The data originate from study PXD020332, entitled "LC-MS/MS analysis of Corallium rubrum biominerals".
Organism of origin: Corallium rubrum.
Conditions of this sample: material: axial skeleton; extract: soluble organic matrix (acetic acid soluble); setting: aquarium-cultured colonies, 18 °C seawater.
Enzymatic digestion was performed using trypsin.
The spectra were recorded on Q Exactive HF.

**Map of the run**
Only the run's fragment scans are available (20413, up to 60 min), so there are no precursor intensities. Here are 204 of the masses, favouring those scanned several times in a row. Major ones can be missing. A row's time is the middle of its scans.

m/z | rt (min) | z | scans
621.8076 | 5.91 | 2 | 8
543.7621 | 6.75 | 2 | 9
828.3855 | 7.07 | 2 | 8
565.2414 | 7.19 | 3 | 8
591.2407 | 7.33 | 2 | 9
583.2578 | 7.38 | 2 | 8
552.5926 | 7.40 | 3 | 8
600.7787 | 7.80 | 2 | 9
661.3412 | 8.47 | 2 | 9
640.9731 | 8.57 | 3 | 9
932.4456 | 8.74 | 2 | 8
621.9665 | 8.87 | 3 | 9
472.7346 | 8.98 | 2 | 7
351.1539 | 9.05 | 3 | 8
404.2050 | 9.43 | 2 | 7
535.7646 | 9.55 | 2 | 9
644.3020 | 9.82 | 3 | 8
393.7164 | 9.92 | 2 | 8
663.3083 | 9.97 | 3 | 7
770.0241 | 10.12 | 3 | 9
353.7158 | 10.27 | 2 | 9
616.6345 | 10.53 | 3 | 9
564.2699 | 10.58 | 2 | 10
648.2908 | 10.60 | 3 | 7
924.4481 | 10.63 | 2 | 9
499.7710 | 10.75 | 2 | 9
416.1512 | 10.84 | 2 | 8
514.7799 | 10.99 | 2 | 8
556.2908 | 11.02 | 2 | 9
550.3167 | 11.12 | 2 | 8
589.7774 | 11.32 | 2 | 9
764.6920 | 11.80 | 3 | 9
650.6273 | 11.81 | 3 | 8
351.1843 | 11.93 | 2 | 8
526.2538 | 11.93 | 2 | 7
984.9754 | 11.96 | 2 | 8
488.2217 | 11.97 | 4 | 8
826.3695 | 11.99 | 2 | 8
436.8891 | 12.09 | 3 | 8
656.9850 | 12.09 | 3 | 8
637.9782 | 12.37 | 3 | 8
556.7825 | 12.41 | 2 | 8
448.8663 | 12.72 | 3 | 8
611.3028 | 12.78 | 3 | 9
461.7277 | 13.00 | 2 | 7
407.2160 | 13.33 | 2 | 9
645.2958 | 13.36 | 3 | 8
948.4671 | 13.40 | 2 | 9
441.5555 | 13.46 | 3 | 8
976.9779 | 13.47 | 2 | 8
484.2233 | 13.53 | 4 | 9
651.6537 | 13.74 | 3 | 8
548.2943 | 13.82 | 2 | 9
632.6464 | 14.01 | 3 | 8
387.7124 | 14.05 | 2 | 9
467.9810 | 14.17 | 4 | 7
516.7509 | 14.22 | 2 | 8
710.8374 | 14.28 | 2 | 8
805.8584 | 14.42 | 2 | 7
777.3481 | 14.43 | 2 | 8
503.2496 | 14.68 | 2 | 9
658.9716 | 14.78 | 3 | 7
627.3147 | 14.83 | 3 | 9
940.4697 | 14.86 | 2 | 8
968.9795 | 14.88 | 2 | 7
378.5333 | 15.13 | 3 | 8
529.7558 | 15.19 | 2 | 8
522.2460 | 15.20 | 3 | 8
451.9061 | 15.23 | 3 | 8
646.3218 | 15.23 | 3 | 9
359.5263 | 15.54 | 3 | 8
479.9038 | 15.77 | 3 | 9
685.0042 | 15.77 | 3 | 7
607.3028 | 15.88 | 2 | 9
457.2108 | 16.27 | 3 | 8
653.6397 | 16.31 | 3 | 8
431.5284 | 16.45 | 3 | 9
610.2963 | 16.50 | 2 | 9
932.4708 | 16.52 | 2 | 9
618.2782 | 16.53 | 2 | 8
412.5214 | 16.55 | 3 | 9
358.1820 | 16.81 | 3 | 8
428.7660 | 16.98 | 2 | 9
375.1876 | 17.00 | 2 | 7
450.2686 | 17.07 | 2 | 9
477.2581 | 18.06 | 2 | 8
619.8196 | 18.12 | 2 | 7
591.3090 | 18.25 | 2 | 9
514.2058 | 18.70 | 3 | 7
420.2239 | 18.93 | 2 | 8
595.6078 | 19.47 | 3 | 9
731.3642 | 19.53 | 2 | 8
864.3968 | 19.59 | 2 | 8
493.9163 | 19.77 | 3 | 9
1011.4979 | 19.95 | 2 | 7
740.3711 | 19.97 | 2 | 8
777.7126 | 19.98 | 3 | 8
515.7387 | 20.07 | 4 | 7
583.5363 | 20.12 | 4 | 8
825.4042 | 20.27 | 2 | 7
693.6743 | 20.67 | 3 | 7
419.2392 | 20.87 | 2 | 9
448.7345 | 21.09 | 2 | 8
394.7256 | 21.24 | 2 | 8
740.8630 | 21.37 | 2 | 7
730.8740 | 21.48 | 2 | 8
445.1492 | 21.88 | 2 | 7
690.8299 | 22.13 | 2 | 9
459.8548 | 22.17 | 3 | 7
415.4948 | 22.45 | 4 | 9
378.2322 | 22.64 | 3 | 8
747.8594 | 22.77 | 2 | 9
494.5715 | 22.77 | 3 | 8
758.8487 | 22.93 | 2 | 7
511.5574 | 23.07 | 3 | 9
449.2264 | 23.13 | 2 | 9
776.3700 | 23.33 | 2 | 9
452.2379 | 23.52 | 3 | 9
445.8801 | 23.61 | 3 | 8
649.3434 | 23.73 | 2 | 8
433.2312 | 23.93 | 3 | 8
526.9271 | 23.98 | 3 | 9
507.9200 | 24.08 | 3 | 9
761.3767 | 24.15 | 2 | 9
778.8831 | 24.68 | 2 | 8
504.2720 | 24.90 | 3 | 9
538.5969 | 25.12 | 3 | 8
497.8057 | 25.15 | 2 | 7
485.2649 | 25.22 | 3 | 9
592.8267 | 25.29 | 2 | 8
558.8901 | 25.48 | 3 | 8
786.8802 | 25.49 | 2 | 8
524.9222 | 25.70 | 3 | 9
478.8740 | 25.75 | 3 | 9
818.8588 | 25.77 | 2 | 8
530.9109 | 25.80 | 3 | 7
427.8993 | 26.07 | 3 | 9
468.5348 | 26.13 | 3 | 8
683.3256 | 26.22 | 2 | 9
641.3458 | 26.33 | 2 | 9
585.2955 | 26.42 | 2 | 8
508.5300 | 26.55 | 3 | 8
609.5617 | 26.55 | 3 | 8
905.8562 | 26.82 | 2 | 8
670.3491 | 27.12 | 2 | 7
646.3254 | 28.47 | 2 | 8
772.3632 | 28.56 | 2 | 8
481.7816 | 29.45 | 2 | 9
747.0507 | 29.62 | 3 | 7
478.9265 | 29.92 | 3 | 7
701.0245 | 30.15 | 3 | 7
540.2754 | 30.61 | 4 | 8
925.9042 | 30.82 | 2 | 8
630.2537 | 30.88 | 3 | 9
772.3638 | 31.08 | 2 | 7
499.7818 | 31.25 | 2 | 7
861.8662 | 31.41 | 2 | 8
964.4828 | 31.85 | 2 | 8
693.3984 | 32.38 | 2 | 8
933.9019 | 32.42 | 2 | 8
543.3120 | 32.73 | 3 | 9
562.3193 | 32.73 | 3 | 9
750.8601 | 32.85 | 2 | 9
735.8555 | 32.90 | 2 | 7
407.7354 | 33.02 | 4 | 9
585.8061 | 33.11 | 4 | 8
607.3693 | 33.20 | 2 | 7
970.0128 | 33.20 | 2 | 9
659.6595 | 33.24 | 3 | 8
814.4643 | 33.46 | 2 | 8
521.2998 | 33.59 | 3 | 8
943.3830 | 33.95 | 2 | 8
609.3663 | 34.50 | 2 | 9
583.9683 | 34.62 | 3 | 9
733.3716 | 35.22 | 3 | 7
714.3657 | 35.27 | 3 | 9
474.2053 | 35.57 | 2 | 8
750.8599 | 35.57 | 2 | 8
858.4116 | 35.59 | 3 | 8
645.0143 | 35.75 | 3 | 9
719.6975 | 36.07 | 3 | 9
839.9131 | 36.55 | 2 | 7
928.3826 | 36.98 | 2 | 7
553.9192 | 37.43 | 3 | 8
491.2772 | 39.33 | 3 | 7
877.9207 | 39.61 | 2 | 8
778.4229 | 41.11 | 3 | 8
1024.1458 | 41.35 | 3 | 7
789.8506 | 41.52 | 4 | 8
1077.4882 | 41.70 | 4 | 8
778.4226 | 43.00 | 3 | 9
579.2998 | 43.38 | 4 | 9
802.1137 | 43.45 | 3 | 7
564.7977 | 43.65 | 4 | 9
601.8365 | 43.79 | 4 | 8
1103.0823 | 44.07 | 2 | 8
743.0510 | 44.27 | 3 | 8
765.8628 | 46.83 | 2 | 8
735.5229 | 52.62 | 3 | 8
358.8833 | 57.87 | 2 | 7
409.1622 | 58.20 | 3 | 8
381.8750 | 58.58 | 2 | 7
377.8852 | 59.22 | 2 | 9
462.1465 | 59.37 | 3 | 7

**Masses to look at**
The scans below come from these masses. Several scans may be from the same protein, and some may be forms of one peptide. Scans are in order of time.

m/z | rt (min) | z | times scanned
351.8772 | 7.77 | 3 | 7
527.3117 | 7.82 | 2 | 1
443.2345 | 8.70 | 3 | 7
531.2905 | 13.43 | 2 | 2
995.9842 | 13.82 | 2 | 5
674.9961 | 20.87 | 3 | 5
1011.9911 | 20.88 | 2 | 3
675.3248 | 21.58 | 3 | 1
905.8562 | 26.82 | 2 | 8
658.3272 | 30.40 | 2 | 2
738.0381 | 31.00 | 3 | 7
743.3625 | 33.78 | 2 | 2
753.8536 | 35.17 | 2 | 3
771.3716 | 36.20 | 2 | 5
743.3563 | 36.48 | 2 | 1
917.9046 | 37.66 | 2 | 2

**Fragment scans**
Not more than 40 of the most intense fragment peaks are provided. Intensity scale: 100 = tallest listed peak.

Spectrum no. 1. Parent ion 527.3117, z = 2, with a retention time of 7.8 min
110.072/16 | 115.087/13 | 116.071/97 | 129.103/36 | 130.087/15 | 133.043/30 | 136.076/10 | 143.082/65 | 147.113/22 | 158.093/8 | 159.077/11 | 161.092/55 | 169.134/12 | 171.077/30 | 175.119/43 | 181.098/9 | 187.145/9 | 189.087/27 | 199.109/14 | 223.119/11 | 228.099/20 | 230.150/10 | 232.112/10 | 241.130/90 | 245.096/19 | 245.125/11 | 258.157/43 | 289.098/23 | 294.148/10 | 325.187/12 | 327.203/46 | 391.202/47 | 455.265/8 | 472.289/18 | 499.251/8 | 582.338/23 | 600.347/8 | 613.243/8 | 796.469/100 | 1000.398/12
Labelled peaks:
  158.093 y1-NH3
  175.119 y1
  241.130 b2-NH3
  245.125 y2-NH3
  258.157 b2
  325.187 internal PVQ
  455.265 y4-NH3
  472.289 y4
  582.338 b5
  600.347 y5
  796.469 y7
Top candidate: TRPVQPISR (firm)
Protein: Scleritin (I1VRM5, Corallium rubrum)

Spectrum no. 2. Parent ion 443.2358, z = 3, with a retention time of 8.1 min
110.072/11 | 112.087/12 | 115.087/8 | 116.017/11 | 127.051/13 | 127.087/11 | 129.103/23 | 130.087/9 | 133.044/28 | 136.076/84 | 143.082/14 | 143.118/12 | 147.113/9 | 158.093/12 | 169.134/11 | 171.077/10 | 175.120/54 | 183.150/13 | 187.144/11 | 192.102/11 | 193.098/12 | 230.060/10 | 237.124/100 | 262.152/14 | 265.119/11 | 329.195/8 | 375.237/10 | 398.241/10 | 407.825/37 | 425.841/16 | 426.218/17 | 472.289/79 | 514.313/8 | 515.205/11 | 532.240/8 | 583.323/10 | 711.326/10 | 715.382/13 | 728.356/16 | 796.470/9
Against scan 1, this peptide measures about 274.08 Da heavier. Recurring here: scan 1's y1, y4 and y7.
Labelled peaks:
  112.087 imm R-NH3
  133.044 a1
  158.093 y1-NH3
  175.120 y1
  262.152 y2
  375.237 y3
  472.289 y4
  515.205 b4-NH3
  583.323 y5-NH3
  711.326 b6-NH3
  728.356 b6
  796.470 y7
Top candidate: C[Carbamidomethyl]NTRPVQPISR (firm)
Protein: Scleritin (I1VRM5, Corallium rubrum)

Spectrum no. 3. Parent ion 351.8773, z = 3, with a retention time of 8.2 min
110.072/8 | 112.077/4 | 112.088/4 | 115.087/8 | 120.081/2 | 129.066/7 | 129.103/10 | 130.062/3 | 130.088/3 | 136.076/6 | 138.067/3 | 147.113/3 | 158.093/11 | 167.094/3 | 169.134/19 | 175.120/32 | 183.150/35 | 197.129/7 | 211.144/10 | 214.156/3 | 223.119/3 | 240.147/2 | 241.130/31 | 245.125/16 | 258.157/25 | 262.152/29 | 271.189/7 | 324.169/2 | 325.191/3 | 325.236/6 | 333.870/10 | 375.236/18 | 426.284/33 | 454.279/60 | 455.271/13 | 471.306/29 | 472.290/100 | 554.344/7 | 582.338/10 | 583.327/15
The same neutral mass as scan 1, in a different charge state and at about the same time. Shared peaks include scan 1's b2, b5, y1 and y4.
Labelled peaks:
  112.088 imm R-NH3
  158.093 y1-NH3
  169.134 internal PV-CO
  175.120 y1
  183.150 internal PI-CO
  197.129 internal PV
  211.144 internal PI
  240.147 b2-H2O
  241.130 b2-NH3
  245.125 y2-NH3
  258.157 b2
  262.152 y2
  325.191 internal PVQ
  375.236 y3
  426.284 a4
  454.279 b4
  472.290 y4
  554.344 a5
  582.338 b5
  583.327 y5-NH3
Top candidate: TRPVQPISR (firm)
Protein: Scleritin (I1VRM5, Corallium rubrum)

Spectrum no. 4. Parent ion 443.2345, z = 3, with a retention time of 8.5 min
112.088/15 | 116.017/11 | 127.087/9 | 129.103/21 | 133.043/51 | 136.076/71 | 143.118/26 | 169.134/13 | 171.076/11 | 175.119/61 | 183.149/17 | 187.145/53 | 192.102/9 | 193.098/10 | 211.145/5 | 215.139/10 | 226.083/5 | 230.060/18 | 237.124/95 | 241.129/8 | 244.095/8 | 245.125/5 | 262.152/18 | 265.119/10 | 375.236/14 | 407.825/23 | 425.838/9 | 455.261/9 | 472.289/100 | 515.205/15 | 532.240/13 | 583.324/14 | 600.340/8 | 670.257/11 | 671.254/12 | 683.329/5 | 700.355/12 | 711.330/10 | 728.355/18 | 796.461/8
The same precursor as scan 2 and at about the same time. Recurring here: that scan's b6, y1, y2, y3, y4 and y7.
Labelled peaks:
  112.088 imm R-NH3
  133.043 a1
  175.119 y1
  183.149 internal PI-CO
  211.145 internal PI
  245.125 y2-NH3
  262.152 y2
  375.236 y3
  455.261 y4-NH3
  472.289 y4
  515.205 b4-NH3
  532.240 b4
  583.324 y5-NH3
  600.340 y5
  700.355 a6
  711.330 b6-NH3
  728.355 b6
  796.461 y7
Top candidate: C[Carbamidomethyl]NTRPVQPISR (firm)
Protein: Scleritin (I1VRM5, Corallium rubrum)

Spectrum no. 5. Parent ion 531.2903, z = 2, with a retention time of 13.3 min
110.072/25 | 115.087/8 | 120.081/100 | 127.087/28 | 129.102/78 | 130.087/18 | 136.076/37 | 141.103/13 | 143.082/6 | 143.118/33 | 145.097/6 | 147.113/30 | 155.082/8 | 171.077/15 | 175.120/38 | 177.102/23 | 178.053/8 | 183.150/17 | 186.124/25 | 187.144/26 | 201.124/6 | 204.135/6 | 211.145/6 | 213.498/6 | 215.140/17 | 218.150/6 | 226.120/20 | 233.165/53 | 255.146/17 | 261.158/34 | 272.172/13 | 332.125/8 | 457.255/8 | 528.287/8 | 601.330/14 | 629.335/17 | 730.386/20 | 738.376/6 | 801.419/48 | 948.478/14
Labelled peaks: none
Top candidate: none found

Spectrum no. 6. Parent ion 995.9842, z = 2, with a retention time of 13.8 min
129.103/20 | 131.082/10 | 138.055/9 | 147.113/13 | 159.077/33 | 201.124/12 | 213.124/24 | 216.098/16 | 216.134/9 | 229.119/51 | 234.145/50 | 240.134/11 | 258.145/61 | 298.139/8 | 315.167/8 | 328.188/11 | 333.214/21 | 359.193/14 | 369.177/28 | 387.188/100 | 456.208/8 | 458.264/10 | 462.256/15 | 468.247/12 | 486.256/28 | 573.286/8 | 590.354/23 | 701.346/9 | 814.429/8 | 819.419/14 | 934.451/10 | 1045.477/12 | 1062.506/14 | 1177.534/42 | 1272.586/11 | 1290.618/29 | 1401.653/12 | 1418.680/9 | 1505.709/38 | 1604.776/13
Labelled peaks:
  129.103 y1-H2O
  147.113 y1
  216.098 b2
  216.134 y2-H2O
  234.145 y2
Top candidate: NTLPVLDSDESYFLYSK (speculative)

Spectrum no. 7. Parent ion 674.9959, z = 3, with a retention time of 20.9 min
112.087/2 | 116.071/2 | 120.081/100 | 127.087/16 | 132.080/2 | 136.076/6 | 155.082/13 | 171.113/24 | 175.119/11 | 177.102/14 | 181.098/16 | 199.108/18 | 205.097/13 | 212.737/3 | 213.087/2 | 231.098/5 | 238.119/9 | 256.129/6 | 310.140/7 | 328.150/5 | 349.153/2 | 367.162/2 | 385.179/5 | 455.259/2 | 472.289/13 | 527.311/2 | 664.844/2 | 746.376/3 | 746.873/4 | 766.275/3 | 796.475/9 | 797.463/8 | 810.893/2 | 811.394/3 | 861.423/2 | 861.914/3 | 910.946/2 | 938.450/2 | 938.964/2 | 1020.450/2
Compared with scan 2, the neutral mass is about 695.28 Da heavier. The peaks in common include that scan's y1, y4 and y7.
Labelled peaks:
  112.087 imm R-NH3
  120.081 imm F
  127.087 internal GP-CO
  136.076 imm Y
  155.082 internal GP
  171.113 internal PT-CO
  175.119 y1
  177.102 a2
  181.098 internal PT-H2O
  199.108 internal PT
  205.097 b2
  213.087 internal TE-H2O
  231.098 internal TE
  238.119 internal GPT-H2O
  256.129 internal GPT
  310.140 internal PTE-H2O
  328.150 internal PTE
  385.179 b4-H2O
  455.259 y4-NH3
  472.289 y4
  527.311 y9^2
  664.844 y11^2
  746.376 y12^2
  746.873 y12^2 M+1
  766.275 internal PTEYC[Carbamidomethyl]N[Deamidated]
  796.475 y7
  810.893 y13^2
  811.394 y13^2 M+1
  861.423 y14^2
  938.450 y16^2
Top candidate: FGPTEYC[Carbamidomethyl]N[Deamidated]TRPVQPISR (good)
Protein: Scleritin (I1VRM5, Corallium rubrum)

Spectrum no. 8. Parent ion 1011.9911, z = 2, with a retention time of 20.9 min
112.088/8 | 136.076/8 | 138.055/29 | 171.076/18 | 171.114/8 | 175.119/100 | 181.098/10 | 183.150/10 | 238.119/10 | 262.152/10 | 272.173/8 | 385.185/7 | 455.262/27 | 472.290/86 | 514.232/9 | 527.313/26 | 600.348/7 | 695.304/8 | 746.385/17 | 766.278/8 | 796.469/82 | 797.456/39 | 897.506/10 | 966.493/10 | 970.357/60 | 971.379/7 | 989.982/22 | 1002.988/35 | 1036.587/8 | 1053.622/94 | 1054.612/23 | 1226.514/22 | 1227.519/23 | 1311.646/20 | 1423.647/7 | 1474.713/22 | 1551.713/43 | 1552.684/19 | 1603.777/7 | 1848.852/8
The same neutral mass as scan 7, at another charge and at about the same time. Recurring here: that scan's y1, y4, y7, y9^2 and y12^2.
Labelled peaks:
  112.088 imm R-NH3
  136.076 imm Y
  175.119 y1
  262.152 y2
  385.185 b4-H2O
  455.262 y4-NH3
  472.290 y4
  514.232 b5-H2O
  527.313 y9^2
  600.348 y5
  695.304 b6
  746.385 y12^2
  766.278 internal PTEYC[Carbamidomethyl]N[Deamidated]
  796.469 y7
  970.357 b8
  1002.988 parent-H2O^2
  1036.587 y9-NH3
  1053.622 y9
  1227.519 b10
  1311.646 y11-NH3
  1423.647 b12
  1474.713 y12-NH3
  1551.713 b13
  1603.777 y13-NH3
  1848.852 b16
Top candidate: FGPTEYC[Carbamidomethyl]N[Deamidated]TRPVQPISR (firm)
Protein: Scleritin (I1VRM5, Corallium rubrum)

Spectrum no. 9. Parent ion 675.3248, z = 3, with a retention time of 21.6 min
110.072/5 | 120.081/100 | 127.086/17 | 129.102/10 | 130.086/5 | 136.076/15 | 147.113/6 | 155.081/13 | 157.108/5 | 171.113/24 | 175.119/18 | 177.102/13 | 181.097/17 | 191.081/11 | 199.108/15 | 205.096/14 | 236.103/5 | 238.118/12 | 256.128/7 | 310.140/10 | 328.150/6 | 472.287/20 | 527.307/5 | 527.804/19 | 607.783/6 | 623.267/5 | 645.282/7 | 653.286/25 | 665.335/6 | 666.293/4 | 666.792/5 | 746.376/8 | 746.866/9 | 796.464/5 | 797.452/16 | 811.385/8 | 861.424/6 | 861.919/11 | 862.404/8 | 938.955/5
Relative to scan 8, this peptide measures about 0.98 Da heavier. Shared peaks include that scan's y1 and y4. Shifted by that mass, divided by the ion's charge: scan 8's y7 to 797.452, y9^2 to 527.804, y12^2 to 746.866.
Labelled peaks:
  120.081 imm F
  127.086 internal GP-CO
  136.076 imm Y
  155.081 internal GP
  157.108 y1-H2O
  171.113 internal PT-CO
  175.119 y1
  177.102 a2
  181.097 internal PT-H2O
  199.108 internal PT
  205.096 b2
  238.118 internal GPT-H2O
  256.128 internal GPT
  310.140 internal PTE-H2O
  328.150 internal PTE
  472.287 y4
  527.804 y9^2
  665.335 y11^2
  746.866 y12^2
  797.452 y7
  811.385 y13^2
  861.919 y14^2
  938.955 y16^2
Top candidate: FGPTEYC[Carbamidomethyl]N[Deamidated]TRPVQ[Deamidated]PISR (firm)
Protein: Scleritin (I1VRM5, Corallium rubrum)

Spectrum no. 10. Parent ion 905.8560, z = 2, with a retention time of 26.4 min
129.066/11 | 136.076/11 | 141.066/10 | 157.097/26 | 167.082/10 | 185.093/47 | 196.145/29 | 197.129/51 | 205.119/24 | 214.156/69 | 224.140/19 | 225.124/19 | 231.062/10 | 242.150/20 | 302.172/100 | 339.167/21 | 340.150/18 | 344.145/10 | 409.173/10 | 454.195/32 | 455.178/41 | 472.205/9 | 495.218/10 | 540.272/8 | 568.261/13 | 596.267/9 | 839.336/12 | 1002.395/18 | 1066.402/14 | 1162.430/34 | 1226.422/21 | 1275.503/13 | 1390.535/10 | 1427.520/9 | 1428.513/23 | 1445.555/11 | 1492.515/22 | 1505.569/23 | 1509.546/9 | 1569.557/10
Labelled peaks: none
Top candidate: no confident match

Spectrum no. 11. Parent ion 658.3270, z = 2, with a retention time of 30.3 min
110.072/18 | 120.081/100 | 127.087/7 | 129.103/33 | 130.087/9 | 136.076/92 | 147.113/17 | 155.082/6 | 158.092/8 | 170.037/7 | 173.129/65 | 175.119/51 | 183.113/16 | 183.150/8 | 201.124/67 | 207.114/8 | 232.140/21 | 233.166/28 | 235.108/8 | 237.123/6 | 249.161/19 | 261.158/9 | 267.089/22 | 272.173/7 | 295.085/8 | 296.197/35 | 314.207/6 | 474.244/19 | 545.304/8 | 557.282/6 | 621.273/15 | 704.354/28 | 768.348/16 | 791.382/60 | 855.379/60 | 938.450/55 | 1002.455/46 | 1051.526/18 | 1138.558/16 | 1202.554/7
Labelled peaks:
  120.081 imm F
  158.092 y1-NH3
  173.129 a2
  175.119 y1
  183.113 b2-H2O
  201.124 b2
  207.114 internal FS-CO
  232.140 y2
  233.166 internal IF-CO
  235.108 internal FS
  261.158 internal IF
  296.197 b3-H2O
  314.207 b3
  474.244 y4
  557.282 y5-CH4SO
  621.273 y5
  704.354 y6-CH4SO
  768.348 y6
  791.382 y7-CH4SO
  855.379 y7
  938.450 b8-H2O
  1002.455 y8
  1202.554 y10
Top candidate: ISIFSFM[Oxidation]NQGR (firm)
Protein: Scleritin (I1VRM5, Corallium rubrum)

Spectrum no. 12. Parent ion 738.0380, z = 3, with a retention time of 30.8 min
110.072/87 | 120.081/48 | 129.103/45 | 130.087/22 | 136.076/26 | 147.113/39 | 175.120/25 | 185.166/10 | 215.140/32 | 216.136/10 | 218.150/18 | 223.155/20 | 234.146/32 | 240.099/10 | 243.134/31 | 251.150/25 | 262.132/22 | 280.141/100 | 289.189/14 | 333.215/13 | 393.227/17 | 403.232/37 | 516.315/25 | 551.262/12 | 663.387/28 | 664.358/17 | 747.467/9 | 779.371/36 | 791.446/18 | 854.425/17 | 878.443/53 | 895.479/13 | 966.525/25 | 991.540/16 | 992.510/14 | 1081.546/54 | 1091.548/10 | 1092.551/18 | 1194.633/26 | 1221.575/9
Labelled peaks:
  110.072 imm H
  120.081 imm F
  129.103 y1-H2O
  130.087 y1-NH3
  147.113 y1
  215.140 internal LE-CO
  218.150 y2
  243.134 internal LE
  289.189 y3
  403.232 y4
  516.315 y5
  551.262 b5
  663.387 y6
  779.371 b7
  791.446 y7
  878.443 b8
  991.540 b9
  1091.548 y10
  1092.551 y10 M+1
Top candidate: LGEHNIDVLEGNEQFINAAK at M+1 (good)
Protein: Trypsin (P00761, Sus scrofa), a common contaminant

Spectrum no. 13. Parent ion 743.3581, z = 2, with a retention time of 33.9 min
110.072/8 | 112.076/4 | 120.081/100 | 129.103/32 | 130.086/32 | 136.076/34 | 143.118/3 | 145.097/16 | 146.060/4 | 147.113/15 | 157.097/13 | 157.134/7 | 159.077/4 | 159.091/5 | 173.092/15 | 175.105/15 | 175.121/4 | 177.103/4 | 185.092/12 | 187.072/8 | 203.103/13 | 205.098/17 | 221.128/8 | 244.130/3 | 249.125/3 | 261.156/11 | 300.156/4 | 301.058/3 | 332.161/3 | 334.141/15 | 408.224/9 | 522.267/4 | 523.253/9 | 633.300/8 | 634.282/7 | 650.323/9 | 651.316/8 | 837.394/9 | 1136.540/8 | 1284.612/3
Labelled peaks:
  120.081 imm F
  129.103 y1-H2O
  130.086 y1-NH3
  147.113 y1
  159.077 internal GE-CO
  159.091 imm W
  175.105 a2
  177.103 internal FG-CO
  185.092 b2-H2O
  187.072 internal GE
  203.103 b2
  205.098 internal FG
  221.128 internal TF-CO
  244.130 y2-NH3
  249.125 internal TF
  261.156 y2
  300.156 internal GEI
  332.161 b3-H2O
  334.141 internal FGE
  408.224 y3
  523.253 y4
  633.300 y10-H2O^2
  634.282 y5-NH3
  651.316 y5
  837.394 y6
  1136.540 y9
Top candidate: TTFGEIWQN[Deamidated]FNK (good) or TTFGEIWQ[Deamidated]NFNK (speculative)
Positional isomers that this scan does not fully resolve.
Protein: Scleritin (I1VRM5, Corallium rubrum)

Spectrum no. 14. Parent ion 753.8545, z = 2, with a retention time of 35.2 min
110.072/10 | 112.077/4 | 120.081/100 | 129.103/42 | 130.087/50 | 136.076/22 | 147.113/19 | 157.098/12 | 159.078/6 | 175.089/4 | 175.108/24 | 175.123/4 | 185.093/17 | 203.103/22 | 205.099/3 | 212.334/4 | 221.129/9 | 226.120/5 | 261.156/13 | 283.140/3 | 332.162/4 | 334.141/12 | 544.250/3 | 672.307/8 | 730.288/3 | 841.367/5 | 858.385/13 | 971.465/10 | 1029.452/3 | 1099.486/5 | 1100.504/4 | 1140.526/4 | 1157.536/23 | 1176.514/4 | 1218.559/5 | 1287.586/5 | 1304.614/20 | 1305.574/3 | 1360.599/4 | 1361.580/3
Labelled peaks: none
Top candidate: none found

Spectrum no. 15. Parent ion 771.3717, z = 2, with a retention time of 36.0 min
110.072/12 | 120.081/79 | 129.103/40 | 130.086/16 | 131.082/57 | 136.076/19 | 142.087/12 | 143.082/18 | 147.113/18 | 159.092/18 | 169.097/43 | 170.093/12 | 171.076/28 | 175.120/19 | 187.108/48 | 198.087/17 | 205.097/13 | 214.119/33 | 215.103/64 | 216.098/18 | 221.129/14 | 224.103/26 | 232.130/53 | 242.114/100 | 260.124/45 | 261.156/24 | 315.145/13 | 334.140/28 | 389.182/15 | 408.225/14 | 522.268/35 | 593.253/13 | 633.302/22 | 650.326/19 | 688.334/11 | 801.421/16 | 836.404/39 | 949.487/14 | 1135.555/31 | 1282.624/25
Against scan 13, the neutral mass is about 56.03 Da heavier. The peaks in common include scan 13's y1, y2 and y3.
Labelled peaks:
  120.081 imm F
  129.103 y1-H2O
  130.086 y1-NH3
  131.082 a1
  147.113 y1
  159.092 imm W
  205.097 internal FG
  232.130 a2
  242.114 b2-H2O
  260.124 b2
  261.156 y2
  315.145 internal WQ
  334.140 internal FGE
  389.182 b3-H2O
  408.225 y3
  522.268 y4
  593.253 b5
  633.302 y5-NH3
  650.326 y5
  688.334 b6-H2O
  836.404 y6
  949.487 y7
  1135.555 y9
  1282.624 y10
Top candidate: [Carbamidomethyl]-TTFGEIWQNFNK (fair)
Protein: Scleritin (I1VRM5, Corallium rubrum), if the peptide is right

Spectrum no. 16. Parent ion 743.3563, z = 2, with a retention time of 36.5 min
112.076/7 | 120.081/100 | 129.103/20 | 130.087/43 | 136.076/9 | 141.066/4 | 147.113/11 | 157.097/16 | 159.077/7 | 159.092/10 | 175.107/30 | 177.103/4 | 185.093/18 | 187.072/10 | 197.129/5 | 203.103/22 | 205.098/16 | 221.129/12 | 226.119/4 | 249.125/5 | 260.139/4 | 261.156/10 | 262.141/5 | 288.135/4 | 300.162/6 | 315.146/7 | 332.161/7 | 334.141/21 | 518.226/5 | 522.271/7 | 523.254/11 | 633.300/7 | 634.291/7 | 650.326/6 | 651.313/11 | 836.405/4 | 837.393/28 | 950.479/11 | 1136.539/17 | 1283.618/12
The same precursor as scan 13, but 3 min later. A modification may sit on another residue here, which would move the fragments between the two sites. Shared peaks include scan 13's b2, y1, y4, y5, y6 and y9.
Labelled peaks:
  120.081 imm F
  129.103 y1-H2O
  130.087 y1-NH3
  147.113 y1
  159.077 internal GE-CO
  159.092 imm W
  175.107 a2
  177.103 internal FG-CO
  185.093 b2-H2O
  187.072 internal GE
  203.103 b2
  205.098 internal FG
  221.129 internal TF-CO
  249.125 internal TF
  262.141 y2
  315.146 internal WQ
  332.161 b3-H2O
  334.141 internal FGE
  518.226 b5-H2O
  523.254 y4
  633.300 y10-H2O^2
  634.291 y5-NH3
  651.313 y5
  837.393 y6
  950.479 y7
  1136.539 y9
  1283.618 y10
Top candidate: TTFGEIWQNFN[Deamidated]K (tentative) or TTFGEIWQN[Deamidated]FNK (speculative) or TTFGEIWQ[Deamidated]NFNK (speculative)
Positional isomers that this scan does not fully resolve.
Protein: Scleritin (I1VRM5, Corallium rubrum)

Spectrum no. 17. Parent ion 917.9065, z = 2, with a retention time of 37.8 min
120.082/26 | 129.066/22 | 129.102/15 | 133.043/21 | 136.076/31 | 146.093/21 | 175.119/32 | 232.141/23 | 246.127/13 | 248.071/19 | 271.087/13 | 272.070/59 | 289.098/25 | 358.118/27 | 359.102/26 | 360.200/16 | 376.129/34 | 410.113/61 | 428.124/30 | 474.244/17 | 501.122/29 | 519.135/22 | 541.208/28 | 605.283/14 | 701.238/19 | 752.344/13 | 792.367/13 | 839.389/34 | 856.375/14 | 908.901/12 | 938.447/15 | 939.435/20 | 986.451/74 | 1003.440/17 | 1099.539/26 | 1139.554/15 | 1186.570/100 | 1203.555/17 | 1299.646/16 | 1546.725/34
Against scan 11, this peptide measures about 519.16 Da heavier. Recurring here: scan 11's y1, y2 and y4.
Labelled peaks:
  120.082 imm F
  133.043 imm C(cam)
  175.119 y1
  232.141 y2
  248.071 internal C[Carbamidomethyl]S
  271.087 b2-H2O
  272.070 b2-NH3
  289.098 b2
  358.118 b3-H2O
  359.102 b3-NH3
  360.200 y3
  376.129 b3
  474.244 y4
  519.135 b4-NH3
  605.283 y5
  752.344 y6
  839.389 y7
  908.901 parent-H2O^2
  986.451 y8
  1099.539 y9
  1186.570 y10
  1299.646 y11
  1546.725 y13
Top candidate: QC[Carbamidomethyl]SC[Carbamidomethyl]ISIFSFMNQGR (firm)
Protein: Scleritin (I1VRM5, Corallium rubrum)

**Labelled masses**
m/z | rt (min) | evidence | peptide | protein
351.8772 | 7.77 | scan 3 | TRPVQPISR | Scleritin (I1VRM5)
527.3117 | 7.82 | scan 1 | TRPVQPISR | Scleritin (I1VRM5)
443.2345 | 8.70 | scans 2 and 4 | C[Carbamidomethyl]NTRPVQPISR | Scleritin (I1VRM5)
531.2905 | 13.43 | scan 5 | unknown | -
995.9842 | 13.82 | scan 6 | NTLPVLDSDESYFLYSK (only a guess) | -
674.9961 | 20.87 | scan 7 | FGPTEYC[Carbamidomethyl]N[Deamidated]TRPVQPISR | Scleritin (I1VRM5)
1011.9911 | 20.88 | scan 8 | FGPTEYC[Carbamidomethyl]N[Deamidated]TRPVQPISR | Scleritin (I1VRM5)
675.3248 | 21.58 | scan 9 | FGPTEYC[Carbamidomethyl]N[Deamidated]TRPVQ[Deamidated]PISR | Scleritin (I1VRM5)
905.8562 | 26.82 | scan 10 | unknown | -
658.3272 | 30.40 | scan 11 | ISIFSFM[Oxidation]NQGR | Scleritin (I1VRM5)
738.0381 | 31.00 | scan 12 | LGEHNIDVLEGNEQFINAAK at M+1 | Trypsin (P00761) of Sus scrofa, a contaminant
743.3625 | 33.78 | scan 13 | TTFGEIWQN[Deamidated]FNK (site uncertain) | Scleritin (I1VRM5)
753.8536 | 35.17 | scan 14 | unknown | -
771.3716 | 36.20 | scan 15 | [Carbamidomethyl]-TTFGEIWQNFNK (uncertain) | Scleritin (I1VRM5), if the peptide is right
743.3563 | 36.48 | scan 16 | TTFGEIWQNFN[Deamidated]K (site uncertain) | Scleritin (I1VRM5)
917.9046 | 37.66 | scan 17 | QC[Carbamidomethyl]SC[Carbamidomethyl]ISIFSFMNQGR | Scleritin (I1VRM5)

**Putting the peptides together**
- Scans 1, 2, 3, 4, 7, 8, 9, 11, 13, 16 and 17: 6 peptides of Scleritin (I1VRM5, Corallium rubrum). These scans cover residues 90-104 and 112-140 of its 155 residues. Scan 15 may belong here too.